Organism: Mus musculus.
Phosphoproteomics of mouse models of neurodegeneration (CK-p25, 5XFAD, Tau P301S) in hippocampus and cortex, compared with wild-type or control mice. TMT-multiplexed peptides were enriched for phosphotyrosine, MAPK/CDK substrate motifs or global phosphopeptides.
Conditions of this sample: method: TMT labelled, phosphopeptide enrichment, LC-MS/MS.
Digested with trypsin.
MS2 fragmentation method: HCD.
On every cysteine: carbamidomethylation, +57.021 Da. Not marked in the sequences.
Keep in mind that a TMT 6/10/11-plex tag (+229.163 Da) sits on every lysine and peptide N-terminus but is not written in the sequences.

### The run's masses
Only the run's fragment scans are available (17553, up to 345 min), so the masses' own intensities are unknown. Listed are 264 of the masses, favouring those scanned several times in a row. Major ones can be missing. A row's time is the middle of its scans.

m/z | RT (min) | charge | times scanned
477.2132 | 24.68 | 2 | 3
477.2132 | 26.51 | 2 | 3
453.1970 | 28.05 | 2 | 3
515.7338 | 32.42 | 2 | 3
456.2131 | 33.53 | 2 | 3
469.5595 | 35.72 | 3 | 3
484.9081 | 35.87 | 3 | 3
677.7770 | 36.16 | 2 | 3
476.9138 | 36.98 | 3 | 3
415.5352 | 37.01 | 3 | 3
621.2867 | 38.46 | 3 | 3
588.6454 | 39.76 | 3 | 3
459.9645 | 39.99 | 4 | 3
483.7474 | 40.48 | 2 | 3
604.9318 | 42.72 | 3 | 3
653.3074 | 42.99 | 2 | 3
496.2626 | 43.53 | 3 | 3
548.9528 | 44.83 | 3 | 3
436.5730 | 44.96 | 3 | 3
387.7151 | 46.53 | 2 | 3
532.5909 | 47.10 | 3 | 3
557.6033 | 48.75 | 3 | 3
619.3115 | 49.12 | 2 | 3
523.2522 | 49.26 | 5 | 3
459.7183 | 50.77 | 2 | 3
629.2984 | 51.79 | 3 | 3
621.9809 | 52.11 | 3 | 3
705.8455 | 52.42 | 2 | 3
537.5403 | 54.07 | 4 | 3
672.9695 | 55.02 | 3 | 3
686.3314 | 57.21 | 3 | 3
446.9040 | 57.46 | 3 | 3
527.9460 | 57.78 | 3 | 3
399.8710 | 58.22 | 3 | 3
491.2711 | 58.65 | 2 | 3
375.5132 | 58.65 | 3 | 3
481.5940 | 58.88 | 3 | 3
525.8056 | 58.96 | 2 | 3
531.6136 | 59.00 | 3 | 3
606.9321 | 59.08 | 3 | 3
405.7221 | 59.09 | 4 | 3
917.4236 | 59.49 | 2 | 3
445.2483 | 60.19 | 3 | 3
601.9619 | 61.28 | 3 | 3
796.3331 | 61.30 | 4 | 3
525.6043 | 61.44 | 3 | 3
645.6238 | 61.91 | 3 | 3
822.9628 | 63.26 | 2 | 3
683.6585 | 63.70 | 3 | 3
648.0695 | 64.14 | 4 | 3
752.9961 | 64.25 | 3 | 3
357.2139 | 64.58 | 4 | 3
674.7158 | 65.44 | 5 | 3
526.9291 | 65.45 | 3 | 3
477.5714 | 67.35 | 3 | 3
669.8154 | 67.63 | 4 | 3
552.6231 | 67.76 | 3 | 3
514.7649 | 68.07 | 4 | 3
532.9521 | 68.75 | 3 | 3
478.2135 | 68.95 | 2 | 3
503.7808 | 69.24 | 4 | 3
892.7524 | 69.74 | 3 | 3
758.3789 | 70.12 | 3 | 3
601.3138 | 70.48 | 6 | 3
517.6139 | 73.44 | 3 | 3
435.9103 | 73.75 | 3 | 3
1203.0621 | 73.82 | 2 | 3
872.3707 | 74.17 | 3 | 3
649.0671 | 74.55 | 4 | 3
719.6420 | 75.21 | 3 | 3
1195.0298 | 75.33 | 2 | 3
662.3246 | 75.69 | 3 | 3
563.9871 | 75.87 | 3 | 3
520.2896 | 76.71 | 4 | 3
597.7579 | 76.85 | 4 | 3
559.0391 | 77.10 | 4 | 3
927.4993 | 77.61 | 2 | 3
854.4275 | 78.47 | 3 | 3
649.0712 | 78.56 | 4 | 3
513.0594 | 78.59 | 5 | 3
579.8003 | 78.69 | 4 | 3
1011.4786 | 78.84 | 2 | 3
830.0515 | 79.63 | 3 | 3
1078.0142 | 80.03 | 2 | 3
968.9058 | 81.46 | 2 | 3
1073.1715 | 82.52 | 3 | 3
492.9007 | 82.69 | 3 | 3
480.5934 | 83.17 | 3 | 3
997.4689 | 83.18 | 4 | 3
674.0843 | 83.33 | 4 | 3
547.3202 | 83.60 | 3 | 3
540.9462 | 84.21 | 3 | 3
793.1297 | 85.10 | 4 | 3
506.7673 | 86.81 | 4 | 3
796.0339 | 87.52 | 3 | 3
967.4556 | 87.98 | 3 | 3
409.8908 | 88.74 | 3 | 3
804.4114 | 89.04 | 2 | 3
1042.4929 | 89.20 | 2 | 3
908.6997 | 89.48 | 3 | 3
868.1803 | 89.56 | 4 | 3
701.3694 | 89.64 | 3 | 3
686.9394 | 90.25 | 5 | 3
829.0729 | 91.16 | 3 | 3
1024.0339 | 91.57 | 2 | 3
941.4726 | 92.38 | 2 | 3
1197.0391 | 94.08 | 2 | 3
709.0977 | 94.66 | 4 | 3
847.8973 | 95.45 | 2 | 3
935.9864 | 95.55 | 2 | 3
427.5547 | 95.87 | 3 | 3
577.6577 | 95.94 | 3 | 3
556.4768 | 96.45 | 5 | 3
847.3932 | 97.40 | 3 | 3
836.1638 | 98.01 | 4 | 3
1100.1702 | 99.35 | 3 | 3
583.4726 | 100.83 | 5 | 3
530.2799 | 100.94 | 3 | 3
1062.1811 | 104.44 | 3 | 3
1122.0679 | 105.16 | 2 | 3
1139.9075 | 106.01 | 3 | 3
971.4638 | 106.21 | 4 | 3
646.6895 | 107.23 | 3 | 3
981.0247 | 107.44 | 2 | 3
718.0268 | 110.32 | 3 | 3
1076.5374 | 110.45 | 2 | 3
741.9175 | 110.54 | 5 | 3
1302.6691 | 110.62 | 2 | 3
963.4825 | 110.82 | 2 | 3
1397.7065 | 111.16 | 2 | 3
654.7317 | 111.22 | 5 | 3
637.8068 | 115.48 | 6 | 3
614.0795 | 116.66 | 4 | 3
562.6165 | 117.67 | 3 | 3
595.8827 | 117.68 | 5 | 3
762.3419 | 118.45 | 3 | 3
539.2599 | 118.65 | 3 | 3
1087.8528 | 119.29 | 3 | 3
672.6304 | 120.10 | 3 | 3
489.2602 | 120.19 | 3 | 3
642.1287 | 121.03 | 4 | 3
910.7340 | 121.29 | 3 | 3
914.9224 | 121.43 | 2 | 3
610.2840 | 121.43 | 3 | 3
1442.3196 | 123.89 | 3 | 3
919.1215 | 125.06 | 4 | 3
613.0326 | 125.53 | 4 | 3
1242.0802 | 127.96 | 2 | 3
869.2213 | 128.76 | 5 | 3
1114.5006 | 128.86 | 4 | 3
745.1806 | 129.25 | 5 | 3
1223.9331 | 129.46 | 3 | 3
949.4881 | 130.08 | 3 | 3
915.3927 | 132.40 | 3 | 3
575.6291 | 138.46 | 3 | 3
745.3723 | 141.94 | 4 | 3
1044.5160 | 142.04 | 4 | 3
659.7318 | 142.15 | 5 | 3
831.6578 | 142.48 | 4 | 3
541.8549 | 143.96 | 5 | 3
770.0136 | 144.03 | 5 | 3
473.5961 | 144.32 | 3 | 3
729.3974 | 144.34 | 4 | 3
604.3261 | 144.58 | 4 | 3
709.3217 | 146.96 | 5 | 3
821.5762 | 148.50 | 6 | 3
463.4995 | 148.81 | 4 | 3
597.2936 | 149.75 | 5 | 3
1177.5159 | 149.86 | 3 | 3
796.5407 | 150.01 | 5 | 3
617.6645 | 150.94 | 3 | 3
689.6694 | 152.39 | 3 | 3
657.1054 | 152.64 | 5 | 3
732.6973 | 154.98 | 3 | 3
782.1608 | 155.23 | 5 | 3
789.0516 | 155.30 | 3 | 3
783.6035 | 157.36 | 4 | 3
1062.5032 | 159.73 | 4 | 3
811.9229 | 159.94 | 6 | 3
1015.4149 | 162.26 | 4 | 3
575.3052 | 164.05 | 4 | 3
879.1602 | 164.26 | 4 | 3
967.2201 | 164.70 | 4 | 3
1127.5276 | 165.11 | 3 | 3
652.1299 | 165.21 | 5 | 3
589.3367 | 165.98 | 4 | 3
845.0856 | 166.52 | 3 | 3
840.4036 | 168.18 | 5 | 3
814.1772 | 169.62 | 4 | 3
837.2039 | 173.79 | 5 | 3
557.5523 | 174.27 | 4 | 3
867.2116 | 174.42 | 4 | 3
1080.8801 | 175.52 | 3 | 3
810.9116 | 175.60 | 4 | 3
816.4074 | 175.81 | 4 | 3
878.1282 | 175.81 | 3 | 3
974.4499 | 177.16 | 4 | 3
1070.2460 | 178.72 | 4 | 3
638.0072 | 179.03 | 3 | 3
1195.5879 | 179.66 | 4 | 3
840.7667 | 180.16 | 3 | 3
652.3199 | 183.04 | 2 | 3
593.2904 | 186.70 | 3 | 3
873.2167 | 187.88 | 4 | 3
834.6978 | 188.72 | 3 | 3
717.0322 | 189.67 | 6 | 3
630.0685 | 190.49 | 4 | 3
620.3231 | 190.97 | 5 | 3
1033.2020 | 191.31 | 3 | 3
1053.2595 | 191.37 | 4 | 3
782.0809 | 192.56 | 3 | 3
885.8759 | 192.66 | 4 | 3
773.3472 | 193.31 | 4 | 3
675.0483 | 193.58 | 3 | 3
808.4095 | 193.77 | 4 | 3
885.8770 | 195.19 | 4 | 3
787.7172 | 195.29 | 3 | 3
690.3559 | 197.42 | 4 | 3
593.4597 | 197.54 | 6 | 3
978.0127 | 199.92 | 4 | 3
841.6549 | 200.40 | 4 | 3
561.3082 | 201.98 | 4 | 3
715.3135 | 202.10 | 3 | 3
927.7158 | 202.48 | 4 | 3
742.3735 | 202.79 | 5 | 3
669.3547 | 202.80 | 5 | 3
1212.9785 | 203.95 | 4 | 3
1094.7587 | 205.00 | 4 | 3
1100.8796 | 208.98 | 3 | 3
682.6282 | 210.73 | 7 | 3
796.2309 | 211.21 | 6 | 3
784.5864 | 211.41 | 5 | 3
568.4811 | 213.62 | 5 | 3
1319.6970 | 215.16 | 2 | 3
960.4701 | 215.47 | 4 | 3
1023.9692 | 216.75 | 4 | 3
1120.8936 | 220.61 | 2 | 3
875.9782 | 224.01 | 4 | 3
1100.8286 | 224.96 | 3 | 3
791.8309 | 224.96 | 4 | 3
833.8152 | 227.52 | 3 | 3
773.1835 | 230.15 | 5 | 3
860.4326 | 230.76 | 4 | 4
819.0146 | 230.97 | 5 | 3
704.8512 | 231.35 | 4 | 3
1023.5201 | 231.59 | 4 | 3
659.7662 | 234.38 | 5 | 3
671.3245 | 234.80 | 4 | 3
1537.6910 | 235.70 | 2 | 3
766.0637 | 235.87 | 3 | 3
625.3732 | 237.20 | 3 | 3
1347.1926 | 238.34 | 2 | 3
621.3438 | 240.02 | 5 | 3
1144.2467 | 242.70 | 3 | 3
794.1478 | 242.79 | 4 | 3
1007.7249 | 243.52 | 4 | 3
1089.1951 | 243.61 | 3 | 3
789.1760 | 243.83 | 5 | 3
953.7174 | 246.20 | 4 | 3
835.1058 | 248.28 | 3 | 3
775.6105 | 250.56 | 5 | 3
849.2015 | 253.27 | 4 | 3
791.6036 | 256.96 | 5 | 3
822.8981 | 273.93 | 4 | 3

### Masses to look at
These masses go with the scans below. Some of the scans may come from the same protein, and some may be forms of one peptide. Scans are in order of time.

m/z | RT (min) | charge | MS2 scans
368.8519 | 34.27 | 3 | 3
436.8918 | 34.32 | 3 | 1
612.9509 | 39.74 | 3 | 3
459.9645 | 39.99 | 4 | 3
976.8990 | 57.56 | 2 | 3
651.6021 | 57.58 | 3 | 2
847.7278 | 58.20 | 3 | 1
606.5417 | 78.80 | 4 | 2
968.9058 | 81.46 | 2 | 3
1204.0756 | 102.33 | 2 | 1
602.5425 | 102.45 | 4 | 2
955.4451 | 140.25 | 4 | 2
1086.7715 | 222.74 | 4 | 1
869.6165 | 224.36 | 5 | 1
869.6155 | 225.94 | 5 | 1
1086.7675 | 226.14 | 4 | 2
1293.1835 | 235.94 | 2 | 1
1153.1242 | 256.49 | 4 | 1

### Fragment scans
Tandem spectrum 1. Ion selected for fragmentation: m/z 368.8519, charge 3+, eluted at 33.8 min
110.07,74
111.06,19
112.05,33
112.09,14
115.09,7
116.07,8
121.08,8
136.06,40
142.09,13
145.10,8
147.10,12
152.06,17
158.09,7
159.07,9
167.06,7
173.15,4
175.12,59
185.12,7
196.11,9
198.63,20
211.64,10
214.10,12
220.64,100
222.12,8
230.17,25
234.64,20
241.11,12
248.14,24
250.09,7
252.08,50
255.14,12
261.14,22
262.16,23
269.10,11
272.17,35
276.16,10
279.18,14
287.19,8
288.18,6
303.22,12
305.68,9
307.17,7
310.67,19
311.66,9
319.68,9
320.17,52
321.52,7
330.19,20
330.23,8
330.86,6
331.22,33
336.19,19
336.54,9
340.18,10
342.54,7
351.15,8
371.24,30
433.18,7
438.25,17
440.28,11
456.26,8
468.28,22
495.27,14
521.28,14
Peaks accounted for: 175.12 = y1 +R, 272.17 = y2 +P, 185.12 = y3++ +P, 456.26 = y4 +S, 331.22 = b1 +T, 468.28 = b2 +H, 234.64 = b2++, 158.09 = y1-NH3, 255.14 = y2-NH3, 438.25 = y4-H2O, 276.16 = b3-H3PO4++, 319.68 = b4-H3PO4++, 303.22 = a1, 440.28 = a2, 336.19 = precursor-H3PO4+++, 110.07 = imm H, 112.09 = imm R-NH3, 230.17 = whole tag
Sequence: THT(+79.97)SPPR
Certainty: likely
Competing matches: THTS(+79.97)PPR (long shot)

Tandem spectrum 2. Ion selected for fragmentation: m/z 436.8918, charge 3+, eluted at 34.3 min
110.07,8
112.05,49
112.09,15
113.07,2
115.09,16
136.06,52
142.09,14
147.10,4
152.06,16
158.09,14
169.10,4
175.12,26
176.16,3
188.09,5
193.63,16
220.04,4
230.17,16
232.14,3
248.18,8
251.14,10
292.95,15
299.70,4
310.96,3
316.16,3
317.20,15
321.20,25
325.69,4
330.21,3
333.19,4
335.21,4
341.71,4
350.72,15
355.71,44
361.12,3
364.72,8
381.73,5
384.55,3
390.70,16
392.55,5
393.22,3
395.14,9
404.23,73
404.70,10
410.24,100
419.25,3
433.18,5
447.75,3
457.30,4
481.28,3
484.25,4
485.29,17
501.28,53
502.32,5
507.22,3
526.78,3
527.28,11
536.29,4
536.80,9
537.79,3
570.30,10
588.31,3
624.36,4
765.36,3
Peaks accounted for: 175.12 = y1 +R, 232.14 = y2 +G, 333.19 = y3 +T, 501.28 = y5 +PA, 251.14 = y5++, 317.20 = b1 +S, 485.29 = b3 +PA, 321.20 = b4++ +R, 404.70 = b5++ +S(+79.97), 158.09 = y1-NH3, 316.16 = y3-NH3, 484.25 = y5-NH3, 570.30 = y6-H3PO4, 447.75 = y9-H3PO4++, 624.36 = b4-NH3, 355.71 = b5-H3PO4++, 457.30 = a3, 112.09 = imm R-NH3, 230.17 = whole tag
Sequence: SPARS(+79.97)PATGR
Certainty: near certain
Competing matches: -

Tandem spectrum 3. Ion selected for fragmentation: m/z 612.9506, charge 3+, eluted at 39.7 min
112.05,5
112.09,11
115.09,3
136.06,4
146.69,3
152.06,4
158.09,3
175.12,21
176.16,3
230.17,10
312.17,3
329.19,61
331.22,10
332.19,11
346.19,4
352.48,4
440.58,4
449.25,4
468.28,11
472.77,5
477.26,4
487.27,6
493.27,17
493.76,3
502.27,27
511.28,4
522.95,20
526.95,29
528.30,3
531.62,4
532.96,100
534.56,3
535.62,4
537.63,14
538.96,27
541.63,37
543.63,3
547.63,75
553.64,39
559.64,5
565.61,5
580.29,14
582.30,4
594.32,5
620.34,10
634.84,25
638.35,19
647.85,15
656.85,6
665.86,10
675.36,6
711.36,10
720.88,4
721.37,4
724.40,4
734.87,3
Peaks accounted for: 175.12 = y1 +R, 329.19 = y3 +PG, 331.22 = b1 +T, 468.28 = b2 +H, 158.09 = y1-NH3, 312.17 = y3-NH3, 582.30 = y6-H3PO4, 502.27 = y10-H3PO4++, 638.35 = b4-H3PO4, 580.29 = precursor-H3PO4+++, 112.09 = imm R-NH3, 230.17 = whole tag
Sequence: THTS(+79.97)PPRAPSS(+79.97)PGR
Certainty: toss-up
Competing matches: THT(+79.97)SPPRAPSS(+79.97)PGR (long shot); THTS(+79.97)PPRAPS(+79.97)SPGR (long shot)

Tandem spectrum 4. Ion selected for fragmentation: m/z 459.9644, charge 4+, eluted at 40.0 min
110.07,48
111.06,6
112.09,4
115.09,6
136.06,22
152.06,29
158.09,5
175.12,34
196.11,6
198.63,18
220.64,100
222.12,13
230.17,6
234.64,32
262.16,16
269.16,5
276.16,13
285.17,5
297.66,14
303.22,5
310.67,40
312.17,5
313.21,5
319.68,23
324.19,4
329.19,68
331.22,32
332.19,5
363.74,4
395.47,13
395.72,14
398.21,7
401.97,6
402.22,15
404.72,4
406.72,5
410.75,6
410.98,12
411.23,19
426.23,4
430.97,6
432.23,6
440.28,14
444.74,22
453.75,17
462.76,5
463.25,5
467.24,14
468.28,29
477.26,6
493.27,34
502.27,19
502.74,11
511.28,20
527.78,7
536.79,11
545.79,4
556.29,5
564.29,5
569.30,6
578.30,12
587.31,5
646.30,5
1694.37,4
Peaks accounted for: 175.12 = y1 +R, 329.19 = y3 +PG, 502.74 = y9++, 331.22 = b1 +T, 468.28 = b2 +H, 234.64 = b2++, 158.09 = y1-NH3, 312.17 = y3-NH3, 398.21 = y4-H3PO4, 453.75 = y9-H3PO4++, 502.27 = y10-H3PO4++, 545.79 = y11-H3PO4++, 276.16 = b3-H3PO4++, 319.68 = b4-H3PO4++, 303.22 = a1, 440.28 = a2, 110.07 = imm H, 112.09 = imm R-NH3, 230.17 = whole tag
Sequence: THT(+79.97)SPPRAPSS(+79.97)PGR
Certainty: toss-up
Competing matches: THTS(+79.97)PPRAPSS(+79.97)PGR (long shot); THT(+79.97)SPPRAPS(+79.97)SPGR (long shot)

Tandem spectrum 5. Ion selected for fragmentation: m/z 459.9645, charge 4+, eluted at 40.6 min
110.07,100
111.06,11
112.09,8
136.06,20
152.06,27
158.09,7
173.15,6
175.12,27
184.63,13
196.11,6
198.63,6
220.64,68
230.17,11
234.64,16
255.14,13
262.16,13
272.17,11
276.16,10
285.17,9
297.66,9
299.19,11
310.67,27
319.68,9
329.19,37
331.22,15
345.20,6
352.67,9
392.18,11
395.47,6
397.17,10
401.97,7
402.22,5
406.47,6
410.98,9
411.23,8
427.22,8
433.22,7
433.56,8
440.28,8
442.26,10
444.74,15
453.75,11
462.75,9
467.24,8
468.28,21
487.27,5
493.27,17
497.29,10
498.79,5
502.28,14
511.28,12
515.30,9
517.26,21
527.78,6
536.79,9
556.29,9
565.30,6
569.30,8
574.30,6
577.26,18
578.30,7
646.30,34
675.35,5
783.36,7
Peaks accounted for: 175.12 = y1 +R, 329.19 = y3 +PG, 331.22 = b1 +T, 468.28 = b2 +H, 234.64 = b2++, 285.17 = b3++ +T, 158.09 = y1-NH3, 453.75 = y9-H3PO4++, 502.28 = y10-H3PO4++, 276.16 = b3-H2O++, 319.68 = b4-H3PO4++, 440.28 = a2, 110.07 = imm H, 112.09 = imm R-NH3, 230.17 = whole tag
Sequence: THTS(+79.97)PPRAPSS(+79.97)PGR
Certainty: toss-up
Competing matches: THTS(+79.97)PPRAPS(+79.97)SPGR (long shot); THT(+79.97)SPPRAPSS(+79.97)PGR (long shot)

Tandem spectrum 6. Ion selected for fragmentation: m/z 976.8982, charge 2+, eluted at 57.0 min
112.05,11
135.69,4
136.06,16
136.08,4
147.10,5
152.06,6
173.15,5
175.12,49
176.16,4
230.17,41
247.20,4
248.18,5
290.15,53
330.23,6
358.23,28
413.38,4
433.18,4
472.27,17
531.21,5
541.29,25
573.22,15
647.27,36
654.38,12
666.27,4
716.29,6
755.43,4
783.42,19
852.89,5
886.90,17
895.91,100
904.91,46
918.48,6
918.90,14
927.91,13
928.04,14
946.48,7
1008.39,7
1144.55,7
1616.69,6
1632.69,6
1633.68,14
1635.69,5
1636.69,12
Peaks accounted for: 175.12 = y1 +R, 290.15 = y2 +D, 647.27 = y5 +QND, 358.23 = b1 +Q, 472.27 = b2 +N, 1008.39 = y8-CH4SO, 541.29 = b3-H3PO4, 654.38 = b4-H3PO4, 783.42 = b5-H3PO4, 946.48 = b6-H3PO4, 330.23 = a1, 927.91 = precursor-H3PO4++, 136.08 = imm Y, 230.17 = whole tag
Sequence: QNS(+79.97)LEYM(+15.99)DQNDDR
Certainty: near certain
Competing matches: -

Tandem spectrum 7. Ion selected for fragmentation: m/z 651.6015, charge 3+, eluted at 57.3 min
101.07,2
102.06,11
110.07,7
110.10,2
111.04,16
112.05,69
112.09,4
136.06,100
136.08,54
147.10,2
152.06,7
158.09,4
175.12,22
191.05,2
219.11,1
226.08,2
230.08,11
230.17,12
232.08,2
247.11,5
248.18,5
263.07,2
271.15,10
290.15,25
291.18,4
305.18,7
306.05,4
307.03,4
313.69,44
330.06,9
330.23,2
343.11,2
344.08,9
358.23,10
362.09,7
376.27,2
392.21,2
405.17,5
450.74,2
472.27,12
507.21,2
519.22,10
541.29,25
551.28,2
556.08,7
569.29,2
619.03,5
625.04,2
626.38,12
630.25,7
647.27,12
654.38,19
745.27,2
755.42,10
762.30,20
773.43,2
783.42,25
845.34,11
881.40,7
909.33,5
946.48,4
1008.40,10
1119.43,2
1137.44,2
Same neutral mass as scan 6, at another charge and at about the same time. The peaks in common include scan 6's b1, b2, y1, y2 and y5.
Peaks accounted for: 175.12 = y1 +R, 290.15 = y2 +D, 405.17 = y3 +D, 519.22 = y4 +N, 647.27 = y5 +Q, 762.30 = y6 +D, 909.33 = y7 +M(+15.99), 358.23 = b1 +Q, 472.27 = b2 +N, 881.40 = b5 +S(+79.97)LE, 158.09 = y1-NH3, 630.25 = y5-NH3, 745.27 = y6-NH3, 845.34 = y7-CH4SO, 1008.40 = y8-CH4SO, 1137.44 = y9-CH4SO, 541.29 = b3-H3PO4, 654.38 = b4-H3PO4, 783.42 = b5-H3PO4, 946.48 = b6-H3PO4, 330.23 = a1, 101.07 = imm Q, 102.06 = imm E, 112.09 = imm R-NH3, 136.08 = imm Y, 230.17 = whole tag
Sequence: QNS(+79.97)LEYM(+15.99)DQNDDR
Certainty: near certain
Competing matches: -

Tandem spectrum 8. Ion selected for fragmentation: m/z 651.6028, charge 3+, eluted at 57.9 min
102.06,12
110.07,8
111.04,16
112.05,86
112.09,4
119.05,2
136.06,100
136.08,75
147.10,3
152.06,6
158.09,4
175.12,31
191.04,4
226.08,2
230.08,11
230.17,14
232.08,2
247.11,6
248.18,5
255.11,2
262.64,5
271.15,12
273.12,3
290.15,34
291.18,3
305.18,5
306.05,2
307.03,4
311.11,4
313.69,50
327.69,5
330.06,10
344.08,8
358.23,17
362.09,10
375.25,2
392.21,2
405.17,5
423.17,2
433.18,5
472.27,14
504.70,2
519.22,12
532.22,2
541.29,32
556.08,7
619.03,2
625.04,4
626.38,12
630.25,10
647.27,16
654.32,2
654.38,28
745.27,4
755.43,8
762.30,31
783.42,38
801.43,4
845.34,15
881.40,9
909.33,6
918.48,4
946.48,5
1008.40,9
Same precursor as scan 7. The peaks in common include that scan's b5, y1, y2, y3, y4, y5, y6 and y7.
Peaks accounted for: 175.12 = y1 +R, 290.15 = y2 +D, 405.17 = y3 +D, 519.22 = y4 +N, 647.27 = y5 +Q, 762.30 = y6 +D, 909.33 = y7 +M(+15.99), 358.23 = b1 +Q, 472.27 = b2 +N, 881.40 = b5 +S(+79.97)LE, 158.09 = y1-NH3, 273.12 = y2-NH3, 630.25 = y5-NH3, 745.27 = y6-NH3, 845.34 = y7-CH4SO, 1008.40 = y8-CH4SO, 541.29 = b3-H3PO4, 654.38 = b4-H3PO4, 783.42 = b5-H3PO4, 946.48 = b6-H3PO4, 311.11 = YM(+15.99) internal, 102.06 = imm E, 112.09 = imm R-NH3, 136.08 = imm Y, 230.17 = whole tag
Sequence: QNS(+79.97)LEYM(+15.99)DQNDDR
Certainty: near certain
Competing matches: -

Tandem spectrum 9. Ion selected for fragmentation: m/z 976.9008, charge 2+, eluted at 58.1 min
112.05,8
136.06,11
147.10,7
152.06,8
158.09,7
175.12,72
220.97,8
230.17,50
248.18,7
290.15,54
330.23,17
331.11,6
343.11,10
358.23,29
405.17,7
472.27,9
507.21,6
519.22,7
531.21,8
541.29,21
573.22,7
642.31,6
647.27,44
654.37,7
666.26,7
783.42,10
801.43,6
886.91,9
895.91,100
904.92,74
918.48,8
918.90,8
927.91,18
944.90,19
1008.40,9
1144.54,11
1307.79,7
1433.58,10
The same neutral mass as scan 8, in a different charge state and at about the same time. Recurring here: scan 8's b1, b2, y1, y2, y3, y4 and y5.
Peaks accounted for: 175.12 = y1 +R, 290.15 = y2 +D, 405.17 = y3 +D, 519.22 = y4 +N, 647.27 = y5 +Q, 358.23 = b1 +Q, 472.27 = b2 +N, 158.09 = y1-NH3, 1008.40 = y8-CH4SO, 541.29 = b3-H3PO4, 654.37 = b4-H3PO4, 783.42 = b5-H3PO4, 330.23 = a1, 927.91 = precursor-H3PO4++, 944.90 = precursor-CH4SO++, 230.17 = whole tag
Sequence: QNS(+79.97)LEYM(+15.99)DQNDDR
Certainty: very likely
Competing matches: QNSLEY(+79.97)M(+15.99)DQNDDR (long shot)

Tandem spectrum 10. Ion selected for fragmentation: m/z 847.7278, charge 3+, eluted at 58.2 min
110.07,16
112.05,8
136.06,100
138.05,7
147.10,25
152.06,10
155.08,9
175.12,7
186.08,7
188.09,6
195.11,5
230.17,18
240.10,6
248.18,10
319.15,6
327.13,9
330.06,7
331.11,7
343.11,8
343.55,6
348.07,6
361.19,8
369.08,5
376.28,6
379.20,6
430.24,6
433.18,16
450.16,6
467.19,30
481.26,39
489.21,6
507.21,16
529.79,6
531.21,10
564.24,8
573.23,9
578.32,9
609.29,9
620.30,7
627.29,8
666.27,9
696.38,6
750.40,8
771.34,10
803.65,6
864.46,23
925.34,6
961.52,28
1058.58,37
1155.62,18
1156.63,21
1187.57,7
Peaks accounted for: no ion series assigned
Sequence: unknown

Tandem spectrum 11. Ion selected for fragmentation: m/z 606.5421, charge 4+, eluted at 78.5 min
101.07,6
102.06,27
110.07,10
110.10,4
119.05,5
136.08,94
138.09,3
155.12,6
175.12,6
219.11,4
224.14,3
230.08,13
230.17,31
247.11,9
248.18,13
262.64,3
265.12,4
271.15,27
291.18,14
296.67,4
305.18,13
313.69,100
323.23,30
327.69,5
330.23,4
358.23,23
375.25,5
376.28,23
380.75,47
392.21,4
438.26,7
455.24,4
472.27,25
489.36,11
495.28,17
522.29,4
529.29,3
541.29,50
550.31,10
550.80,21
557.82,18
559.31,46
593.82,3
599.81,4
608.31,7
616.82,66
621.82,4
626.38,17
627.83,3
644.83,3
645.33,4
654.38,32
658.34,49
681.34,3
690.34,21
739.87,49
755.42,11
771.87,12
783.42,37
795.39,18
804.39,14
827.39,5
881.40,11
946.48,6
Relative to scan 8, this peptide measures about 470.35 Da heavier. The peaks in common include that scan's b1, b2 and b5.
Peaks accounted for: 376.28 = y1 +K, 489.36 = y2 +L, 323.23 = y3++ +R, 380.75 = y4++ +D, 438.26 = y5++ +D, 495.28 = y6++ +N, 559.31 = y7++ +Q, 616.82 = y8++ +D, 690.34 = y9++ +M(+15.99), 771.87 = y10++ +Y, 358.23 = b1 +Q, 472.27 = b2 +N, 881.40 = b5 +S(+79.97)LE, 550.31 = y7-H2O++, 550.80 = y7-NH3++, 608.31 = y8-NH3++, 658.34 = y9-CH4SO++, 681.34 = y9-H2O++, 739.87 = y10-CH4SO++, 827.39 = y11-H2O++, 455.24 = b2-NH3, 541.29 = b3-H3PO4, 654.38 = b4-H3PO4, 783.42 = b5-H3PO4, 946.48 = b6-H3PO4, 330.23 = a1, 101.07 = imm Q, 102.06 = imm E, 136.08 = imm Y, 230.17 = whole tag
Sequence: QNS(+79.97)LEYM(+15.99)DQNDDRLK
Certainty: near certain
Competing matches: -

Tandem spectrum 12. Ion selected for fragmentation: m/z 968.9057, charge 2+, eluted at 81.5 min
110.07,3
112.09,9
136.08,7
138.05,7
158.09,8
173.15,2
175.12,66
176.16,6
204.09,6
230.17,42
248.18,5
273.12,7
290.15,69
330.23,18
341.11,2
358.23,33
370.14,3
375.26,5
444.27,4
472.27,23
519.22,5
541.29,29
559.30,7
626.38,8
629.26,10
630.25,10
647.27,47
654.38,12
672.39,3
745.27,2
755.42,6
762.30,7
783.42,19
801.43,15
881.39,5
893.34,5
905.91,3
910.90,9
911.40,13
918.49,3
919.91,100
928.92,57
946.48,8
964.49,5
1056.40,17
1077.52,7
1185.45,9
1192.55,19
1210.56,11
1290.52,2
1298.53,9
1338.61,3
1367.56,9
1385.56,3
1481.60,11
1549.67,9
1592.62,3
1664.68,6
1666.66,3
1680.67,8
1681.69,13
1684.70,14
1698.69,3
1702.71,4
Against scan 6, the neutral mass is about 15.98 Da lighter. Recurring here: scan 6's b1, b2, y1, y2 and y5.
Peaks accounted for: 175.12 = y1 +R, 290.15 = y2 +D, 519.22 = y4 +ND, 647.27 = y5 +Q, 762.30 = y6 +D, 893.34 = y7 +M, 1056.40 = y8 +Y, 1185.45 = y9 +E, 1298.53 = y10 +L, 358.23 = b1 +Q, 472.27 = b2 +N, 881.39 = b5 +S(+79.97)LE, 1290.52 = b8 +YMD, 158.09 = y1-NH3, 273.12 = y2-NH3, 629.26 = y5-H2O, 630.25 = y5-NH3, 745.27 = y6-NH3, 1367.56 = y11-H3PO4, 1481.60 = y12-H3PO4, 541.29 = b3-H3PO4, 654.38 = b4-H3PO4, 783.42 = b5-H3PO4, 946.48 = b6-H3PO4, 1077.52 = b7-H3PO4, 1192.55 = b8-H3PO4, 1549.67 = b11-H3PO4, 330.23 = a1, 444.27 = a2, 919.91 = precursor-H3PO4++, 112.09 = imm R-NH3, 136.08 = imm Y, 230.17 = whole tag
Sequence: QNS(+79.97)LEYMDQNDDR
Certainty: near certain
Competing matches: -

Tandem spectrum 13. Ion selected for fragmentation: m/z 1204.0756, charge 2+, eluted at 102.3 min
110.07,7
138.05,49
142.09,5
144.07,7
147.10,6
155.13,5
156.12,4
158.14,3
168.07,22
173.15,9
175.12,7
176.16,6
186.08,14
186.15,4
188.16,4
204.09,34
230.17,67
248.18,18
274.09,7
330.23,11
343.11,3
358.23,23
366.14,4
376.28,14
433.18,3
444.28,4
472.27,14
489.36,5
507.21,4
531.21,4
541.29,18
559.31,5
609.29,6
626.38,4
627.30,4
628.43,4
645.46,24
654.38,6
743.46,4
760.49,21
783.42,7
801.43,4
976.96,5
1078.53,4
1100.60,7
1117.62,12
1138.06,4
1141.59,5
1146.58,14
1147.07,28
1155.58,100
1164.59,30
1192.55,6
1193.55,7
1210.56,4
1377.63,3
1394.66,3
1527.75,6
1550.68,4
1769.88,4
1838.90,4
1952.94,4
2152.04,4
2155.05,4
Relative to scan 11, this peptide measures about 16.00 Da lighter. Shared peaks include scan 11's b1, b2, y1 and y2.
Peaks accounted for: 376.28 = y1 +K, 489.36 = y2 +L, 645.46 = y3 +R, 760.49 = y4 +D, 1117.62 = y7 +QND, 358.23 = b1 +Q, 472.27 = b2 +N, 628.43 = y3-NH3, 743.46 = y4-NH3, 1100.60 = y7-NH3, 541.29 = b3-H3PO4, 654.38 = b4-H3PO4, 783.42 = b5-H3PO4, 1192.55 = b8-H3PO4, 330.23 = a1, 444.28 = a2, 230.17 = whole tag, 1193.55 = b8-H3PO4 13C
Sequence: QNS(+79.97)LEYMDQNDDRLK
Certainty: very likely
Competing matches: QNSLEY(+79.97)MDQNDDRLK (long shot)

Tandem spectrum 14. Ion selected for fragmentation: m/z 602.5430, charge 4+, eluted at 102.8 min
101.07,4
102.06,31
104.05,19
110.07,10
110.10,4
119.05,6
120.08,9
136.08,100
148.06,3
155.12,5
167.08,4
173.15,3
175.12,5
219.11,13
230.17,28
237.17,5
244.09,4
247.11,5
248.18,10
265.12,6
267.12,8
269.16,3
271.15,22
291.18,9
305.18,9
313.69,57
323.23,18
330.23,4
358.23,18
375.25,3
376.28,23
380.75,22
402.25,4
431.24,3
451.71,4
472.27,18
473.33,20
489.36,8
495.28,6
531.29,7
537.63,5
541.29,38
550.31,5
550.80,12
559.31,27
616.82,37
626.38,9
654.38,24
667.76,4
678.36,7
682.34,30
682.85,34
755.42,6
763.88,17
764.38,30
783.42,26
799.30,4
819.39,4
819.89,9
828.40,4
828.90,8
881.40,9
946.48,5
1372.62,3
The same neutral mass as scan 13, in a different charge state and at about the same time. Recurring here: that scan's b1, b2, y1 and y2.
Peaks accounted for: 376.28 = y1 +K, 489.36 = y2 +L, 323.23 = y3++ +R, 380.75 = y4++ +D, 495.28 = y6++ +ND, 559.31 = y7++ +Q, 616.82 = y8++ +D, 682.34 = y9++ +M, 763.88 = y10++ +Y, 828.40 = y11++ +E, 358.23 = b1 +Q, 472.27 = b2 +N, 881.40 = b5 +S(+79.97)LE, 550.31 = y7-H2O++, 550.80 = y7-NH3++, 819.39 = y11-H2O++, 541.29 = b3-H3PO4, 654.38 = b4-H3PO4, 783.42 = b5-H3PO4, 946.48 = b6-H3PO4, 330.23 = a1, 244.09 = DQ internal, 101.07 = imm Q, 102.06 = imm E, 104.05 = imm M, 136.08 = imm Y, 230.17 = whole tag, 682.85 = y9++ 13C, 764.38 = y10++ 13C, 828.90 = y11++ 13C
Sequence: QNS(+79.97)LEYMDQNDDRLK
Certainty: near certain
Competing matches: -

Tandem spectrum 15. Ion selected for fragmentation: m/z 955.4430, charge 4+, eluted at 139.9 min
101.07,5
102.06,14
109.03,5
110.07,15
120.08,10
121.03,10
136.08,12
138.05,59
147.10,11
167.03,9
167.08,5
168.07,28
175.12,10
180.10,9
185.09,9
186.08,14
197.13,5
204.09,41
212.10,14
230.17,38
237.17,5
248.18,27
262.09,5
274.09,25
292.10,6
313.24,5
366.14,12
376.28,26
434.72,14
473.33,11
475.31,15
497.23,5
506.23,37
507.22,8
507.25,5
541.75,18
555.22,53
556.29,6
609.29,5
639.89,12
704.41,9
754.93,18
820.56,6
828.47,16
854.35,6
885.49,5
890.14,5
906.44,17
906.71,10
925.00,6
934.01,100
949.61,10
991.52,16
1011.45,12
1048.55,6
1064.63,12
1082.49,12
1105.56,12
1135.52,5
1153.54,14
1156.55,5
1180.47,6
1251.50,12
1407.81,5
Peaks accounted for: 376.28 = y1 +K, 820.56 = y3 +SK, 949.61 = y4 +E, 475.31 = y4++, 1064.63 = y5 +D, 639.89 = y7++ +TI, 1407.81 = y8 +E, 704.41 = y8++, 754.93 = y9++ +T, 828.47 = y10++ +F, 885.49 = y11++ +N, 934.01 = y12++ +P, 991.52 = y13++ +D, 1048.55 = y14++ +N, 1105.56 = y15++ +N, 854.35 = b6, 925.00 = y12-H2O++, 556.29 = b4-H3PO4, 1180.47 = b10-H3PO4, 1251.50 = b11-H3PO4, 102.06 = imm E, 120.08 = imm F, 230.17 = whole tag
Sequence: GAES(+79.97)AES(+79.97)ADAAIM(+15.99)NNDPNFTETIDESKK
Certainty: near certain
Competing matches: -

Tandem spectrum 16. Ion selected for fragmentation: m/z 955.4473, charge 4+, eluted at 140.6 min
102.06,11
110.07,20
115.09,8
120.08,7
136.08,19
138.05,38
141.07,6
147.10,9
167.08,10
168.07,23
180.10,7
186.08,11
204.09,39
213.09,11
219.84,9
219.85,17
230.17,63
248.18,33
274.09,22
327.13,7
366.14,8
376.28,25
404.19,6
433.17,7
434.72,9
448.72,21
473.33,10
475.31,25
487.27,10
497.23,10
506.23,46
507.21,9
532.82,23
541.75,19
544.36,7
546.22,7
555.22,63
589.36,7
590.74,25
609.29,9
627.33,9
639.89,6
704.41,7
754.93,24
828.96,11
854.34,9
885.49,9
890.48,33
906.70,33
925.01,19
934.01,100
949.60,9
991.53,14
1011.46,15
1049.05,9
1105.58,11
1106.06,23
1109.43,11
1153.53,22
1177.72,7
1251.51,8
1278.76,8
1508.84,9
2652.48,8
The same precursor as scan 15. The peaks in common include scan 15's y4++, y7++, y8++, y9++, y11++, y12++, y13++ and y15++.
Peaks accounted for: 376.28 = y1 +K, 949.60 = y4 +ESK, 475.31 = y4++, 532.82 = y5++ +D, 1177.72 = y6 +I, 589.36 = y6++, 1278.76 = y7 +T, 639.89 = y7++, 704.41 = y8++ +E, 1508.84 = y9 +T, 754.93 = y9++, 885.49 = y11++ +NF, 934.01 = y12++ +P, 991.53 = y13++ +D, 1105.58 = y15++ +NN, 487.27 = b3 +GAE, 854.34 = b6 +S(+79.97)AE, 925.01 = y12-H2O++, 627.33 = b5-H3PO4, 1109.43 = b9-H3PO4, 1251.51 = b11-H3PO4, 327.13 = NDP internal, 102.06 = imm E, 120.08 = imm F, 230.17 = whole tag
Sequence: GAES(+79.97)AES(+79.97)ADAAIM(+15.99)NNDPNFTETIDESKK
Certainty: near certain
Competing matches: -

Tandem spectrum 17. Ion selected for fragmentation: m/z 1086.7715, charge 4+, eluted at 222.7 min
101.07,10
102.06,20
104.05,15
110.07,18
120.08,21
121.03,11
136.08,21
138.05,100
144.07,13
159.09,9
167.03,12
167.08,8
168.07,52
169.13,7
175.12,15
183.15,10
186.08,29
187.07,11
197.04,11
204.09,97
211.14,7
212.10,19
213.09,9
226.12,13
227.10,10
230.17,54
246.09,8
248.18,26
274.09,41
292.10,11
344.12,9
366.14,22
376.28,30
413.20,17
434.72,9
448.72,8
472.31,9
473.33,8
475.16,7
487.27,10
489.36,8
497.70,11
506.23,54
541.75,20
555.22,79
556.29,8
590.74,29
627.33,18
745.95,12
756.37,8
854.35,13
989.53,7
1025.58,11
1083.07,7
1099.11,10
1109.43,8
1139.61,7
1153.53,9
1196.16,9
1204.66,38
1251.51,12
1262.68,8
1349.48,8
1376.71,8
Peaks accounted for: 745.95 = y8++, 1025.58 = y13++, 1099.11 = y14++ +F, 1204.66 = y16++ +PN, 487.27 = b3 +GAE, 854.35 = b6 +S(+79.97)AE, 1349.48 = b11, 1196.16 = y16-NH3++, 556.29 = b4-H3PO4, 627.33 = b5-H3PO4, 756.37 = b6-H3PO4, 1109.43 = b9-H3PO4, 1251.51 = b11-H3PO4, 102.06 = imm E, 104.05 = imm M, 120.08 = imm F, 159.09 = imm W, 230.17 = whole tag
Sequence: GAES(+79.97)AES(+79.97)ADAAIMNNDPNFTETIDESKKEWLI
Certainty: very likely
Competing matches: -

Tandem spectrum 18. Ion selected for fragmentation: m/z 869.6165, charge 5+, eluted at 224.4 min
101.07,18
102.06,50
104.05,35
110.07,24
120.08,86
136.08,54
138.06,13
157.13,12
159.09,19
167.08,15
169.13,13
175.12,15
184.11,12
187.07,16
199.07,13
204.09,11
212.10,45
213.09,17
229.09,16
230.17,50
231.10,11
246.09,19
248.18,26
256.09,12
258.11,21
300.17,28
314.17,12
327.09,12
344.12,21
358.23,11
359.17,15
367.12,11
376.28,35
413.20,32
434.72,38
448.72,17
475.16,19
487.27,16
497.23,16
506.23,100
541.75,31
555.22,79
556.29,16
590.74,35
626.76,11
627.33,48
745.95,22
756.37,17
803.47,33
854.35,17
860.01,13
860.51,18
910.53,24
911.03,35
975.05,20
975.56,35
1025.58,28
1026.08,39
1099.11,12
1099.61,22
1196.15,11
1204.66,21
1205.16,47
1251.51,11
The same neutral mass as scan 17, at another charge, but 2 min later. Recurring here: scan 17's b3, b6, y8++, y13++, y14++ and y16++.
Peaks accounted for: 745.95 = y8++, 803.47 = y9++ +D, 860.01 = y10++ +I, 910.53 = y11++ +T, 975.05 = y12++ +E, 1025.58 = y13++ +T, 1099.11 = y14++ +F, 1204.66 = y16++ +PN, 358.23 = b2 +GA, 487.27 = b3 +E, 854.35 = b6 +S(+79.97)AE, 1196.15 = y16-NH3++, 556.29 = b4-H3PO4, 627.33 = b5-H3PO4, 756.37 = b6-H3PO4, 1251.51 = b11-H3PO4, 258.11 = ADA internal, 344.12 = NND internal, 359.17 = IMN internal, 475.16 = MNND internal, 102.06 = imm E, 104.05 = imm M, 120.08 = imm F, 159.09 = imm W, 230.17 = whole tag, 860.51 = y10++ 13C, 911.03 = y11++ 13C, 975.56 = y12++ 13C, 1026.08 = y13++ 13C, 1099.61 = y14++ 13C, 1205.16 = y16++ 13C
Sequence: GAES(+79.97)AES(+79.97)ADAAIMNNDPNFTETIDESKKEWLI
Certainty: very likely
Competing matches: -

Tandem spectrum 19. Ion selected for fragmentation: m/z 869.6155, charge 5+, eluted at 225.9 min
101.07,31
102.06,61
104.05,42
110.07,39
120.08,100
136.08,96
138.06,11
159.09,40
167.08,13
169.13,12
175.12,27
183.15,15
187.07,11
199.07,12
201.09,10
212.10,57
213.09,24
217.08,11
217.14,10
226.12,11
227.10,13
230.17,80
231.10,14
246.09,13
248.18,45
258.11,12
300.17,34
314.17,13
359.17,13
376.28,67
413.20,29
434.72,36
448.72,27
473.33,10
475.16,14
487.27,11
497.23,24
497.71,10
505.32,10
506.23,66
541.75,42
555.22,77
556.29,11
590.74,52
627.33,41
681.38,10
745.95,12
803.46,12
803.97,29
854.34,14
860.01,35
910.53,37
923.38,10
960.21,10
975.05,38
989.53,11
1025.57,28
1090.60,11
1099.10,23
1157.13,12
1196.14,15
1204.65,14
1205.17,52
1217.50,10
The same precursor as scan 18, but 2 min later. Recurring here: that scan's y8++, y9++, y10++, y11++, y12++, y13++, y14++ and y16++.
Peaks accounted for: 745.95 = y8++, 803.46 = y9++ +D, 860.01 = y10++ +I, 910.53 = y11++ +T, 975.05 = y12++ +E, 1025.57 = y13++ +T, 1099.10 = y14++ +F, 1204.65 = y16++ +PN, 487.27 = b3 +GAE, 854.34 = b6 +S(+79.97)AE, 1090.60 = y14-NH3++, 1196.14 = y16-NH3++, 556.29 = b4-H3PO4, 627.33 = b5-H3PO4, 258.11 = ADA internal, 359.17 = IMN internal, 475.16 = MNND internal, 102.06 = imm E, 104.05 = imm M, 120.08 = imm F, 159.09 = imm W, 230.17 = whole tag
Sequence: GAES(+79.97)AES(+79.97)ADAAIMNNDPNFTETIDESKKEWLI
Certainty: very likely
Competing matches: -

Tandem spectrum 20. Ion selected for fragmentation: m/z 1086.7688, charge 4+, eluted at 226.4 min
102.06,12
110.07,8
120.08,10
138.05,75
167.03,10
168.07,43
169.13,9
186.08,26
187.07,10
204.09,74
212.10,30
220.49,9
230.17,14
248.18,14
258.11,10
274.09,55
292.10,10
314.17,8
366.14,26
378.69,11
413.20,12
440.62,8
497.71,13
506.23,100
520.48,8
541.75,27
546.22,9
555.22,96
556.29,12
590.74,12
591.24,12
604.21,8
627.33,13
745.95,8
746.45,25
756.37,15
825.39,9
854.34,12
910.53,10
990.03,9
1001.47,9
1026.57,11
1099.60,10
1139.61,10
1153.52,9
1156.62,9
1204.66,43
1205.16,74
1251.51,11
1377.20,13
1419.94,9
The same neutral mass as scan 18, at another charge, but 2 min later. Shared peaks include scan 18's b6, y8++, y11++ and y16++.
Peaks accounted for: 745.95 = y8++, 910.53 = y11++ +TID, 1204.66 = y16++, 854.34 = b6, 556.29 = b4-H3PO4, 627.33 = b5-H3PO4, 756.37 = b6-H3PO4, 1251.51 = b11-H3PO4, 102.06 = imm E, 120.08 = imm F, 230.17 = whole tag, 1205.16 = y16++ 13C
Sequence: GAES(+79.97)AES(+79.97)ADAAIMNNDPNFTETIDESKKEWLI
Certainty: toss-up
Competing matches: -

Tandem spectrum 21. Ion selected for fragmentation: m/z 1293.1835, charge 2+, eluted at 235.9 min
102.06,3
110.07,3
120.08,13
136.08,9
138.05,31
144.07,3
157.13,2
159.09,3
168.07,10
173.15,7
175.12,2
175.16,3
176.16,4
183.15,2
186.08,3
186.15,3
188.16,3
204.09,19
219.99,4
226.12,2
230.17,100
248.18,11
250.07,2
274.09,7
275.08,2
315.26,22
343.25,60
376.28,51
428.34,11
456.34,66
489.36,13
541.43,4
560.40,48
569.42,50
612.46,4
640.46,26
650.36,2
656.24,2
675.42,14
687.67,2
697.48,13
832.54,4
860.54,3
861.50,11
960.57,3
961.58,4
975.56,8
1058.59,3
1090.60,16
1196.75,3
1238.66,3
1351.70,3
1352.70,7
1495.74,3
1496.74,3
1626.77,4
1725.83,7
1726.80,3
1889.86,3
Peaks accounted for: 376.28 = y1 +K, 489.36 = y2 +L, 560.40 = y3 +A, 675.42 = y4 +D, 861.50 = y5 +W, 960.57 = y6 +V, 1495.74 = y10, 343.25 = b1 +L, 456.34 = b2 +L, 569.42 = b3 +L, 640.46 = b4 +A, 697.48 = b5 +G, 860.54 = b6 +Y, 975.56 = b7 +D, 1090.60 = b8 +D, 1351.70 = b10 +FN, 315.26 = a1, 428.34 = a2, 541.43 = a3, 612.46 = a4, 832.54 = a6, 275.08 = NC internal, 120.08 = imm F, 136.08 = imm Y, 159.09 = imm W, 230.17 = whole tag, 1496.74 = y10 13C
Sequence: LLLAGYDDFNCNVWDALK
Certainty: near certain
Competing matches: -

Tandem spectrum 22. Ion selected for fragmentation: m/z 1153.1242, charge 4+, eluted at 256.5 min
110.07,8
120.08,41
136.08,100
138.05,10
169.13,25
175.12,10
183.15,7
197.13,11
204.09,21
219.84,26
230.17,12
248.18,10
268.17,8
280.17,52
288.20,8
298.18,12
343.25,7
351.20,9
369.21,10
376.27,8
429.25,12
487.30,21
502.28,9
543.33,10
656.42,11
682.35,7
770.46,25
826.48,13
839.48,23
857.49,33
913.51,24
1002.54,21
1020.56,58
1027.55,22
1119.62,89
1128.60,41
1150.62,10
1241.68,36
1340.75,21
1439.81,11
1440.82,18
Peaks accounted for: 175.12 = y1 +R, 288.20 = y2 +L, 487.30 = y4 +AQ, 826.48 = y7 +PLE, 913.51 = y8 +S, 1027.55 = y9 +N, 1128.60 = y10 +T, 1241.68 = y11 +L, 1340.75 = y12 +V, 1439.81 = y13 +V, 343.25 = b1 +L, 543.33 = b3 +AE, 656.42 = b4 +L, 770.46 = b5 +N, 857.49 = b6 +S, 1020.56 = b7 +Y, 1119.62 = b8 +V, 839.48 = b6-H2O, 1002.54 = b7-H2O, 169.13 = VP-CO internal, 197.13 = VP internal, 268.17 = GPL internal, 280.17 = PVT-H2O internal, 298.18 = PVT internal, 369.21 = PVTA internal, 120.08 = imm F, 136.08 = imm Y, 230.17 = whole tag, 1440.82 = y13 13C
Sequence: LAELNSYVPVTAYTGPLVEDFLSSFQVVVLTNSPLEAQLR
Certainty: very likely
Competing matches: -

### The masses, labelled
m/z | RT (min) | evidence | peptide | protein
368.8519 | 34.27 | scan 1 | THT(+79.97)SPPR (site uncertain) | Hepacam
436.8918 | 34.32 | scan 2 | SPARS(+79.97)PATGR | Hepacam
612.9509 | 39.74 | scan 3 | THTS(+79.97)PPRAPSS(+79.97)PGR (site uncertain) | Hepacam
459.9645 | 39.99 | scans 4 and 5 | THTS(+79.97)PPRAPSS(+79.97)PGR (site uncertain) | Hepacam
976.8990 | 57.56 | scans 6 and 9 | QNS(+79.97)LEYM(+15.99)DQNDDR | Hepacam
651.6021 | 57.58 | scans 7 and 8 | QNS(+79.97)LEYM(+15.99)DQNDDR | Hepacam
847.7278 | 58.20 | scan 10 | no label | -
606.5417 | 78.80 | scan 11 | QNS(+79.97)LEYM(+15.99)DQNDDRLK | Hepacam
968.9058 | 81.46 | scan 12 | QNS(+79.97)LEYMDQNDDR | Hepacam
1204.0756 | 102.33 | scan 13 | QNS(+79.97)LEYMDQNDDRLK (site uncertain) | Hepacam
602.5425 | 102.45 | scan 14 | QNS(+79.97)LEYMDQNDDRLK | Hepacam
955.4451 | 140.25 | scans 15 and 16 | GAES(+79.97)AES(+79.97)ADAAIM(+15.99)NNDPNFTETIDESKK | Cntnap2
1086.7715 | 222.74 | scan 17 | GAES(+79.97)AES(+79.97)ADAAIMNNDPNFTETIDESKKEWLI | Cntnap2
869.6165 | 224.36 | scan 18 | GAES(+79.97)AES(+79.97)ADAAIMNNDPNFTETIDESKKEWLI | Cntnap2
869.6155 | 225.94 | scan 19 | GAES(+79.97)AES(+79.97)ADAAIMNNDPNFTETIDESKKEWLI | Cntnap2
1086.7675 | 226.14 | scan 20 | GAES(+79.97)AES(+79.97)ADAAIMNNDPNFTETIDESKKEWLI (uncertain) | Cntnap2, if the peptide is right
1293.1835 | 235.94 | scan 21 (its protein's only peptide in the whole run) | LLLAGYDDFNCNVWDALK | Gnb1 (rests on one peptide)
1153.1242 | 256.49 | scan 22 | LAELNSYVPVTAYTGPLVEDFLSSFQVVVLTNSPLEAQLR | Uba1

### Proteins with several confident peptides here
- Scans 1, 2, 3, 4, 5, 6, 7, 8, 9, 11, 12, 13 and 14: 5 peptides of Hepatic and glial cell adhesion molecule (Hepacam, Q640R3). These scans cover residues 278-292 and 366-389 of its 418 residues.
- Scans 15, 16, 17, 18 and 19: 2 peptides of Contactin-associated protein-like 2 (Cntnap2, Q9CPW0). These scans cover residues 1301-1332 of its 1332 residues. Scan 20 may belong here too.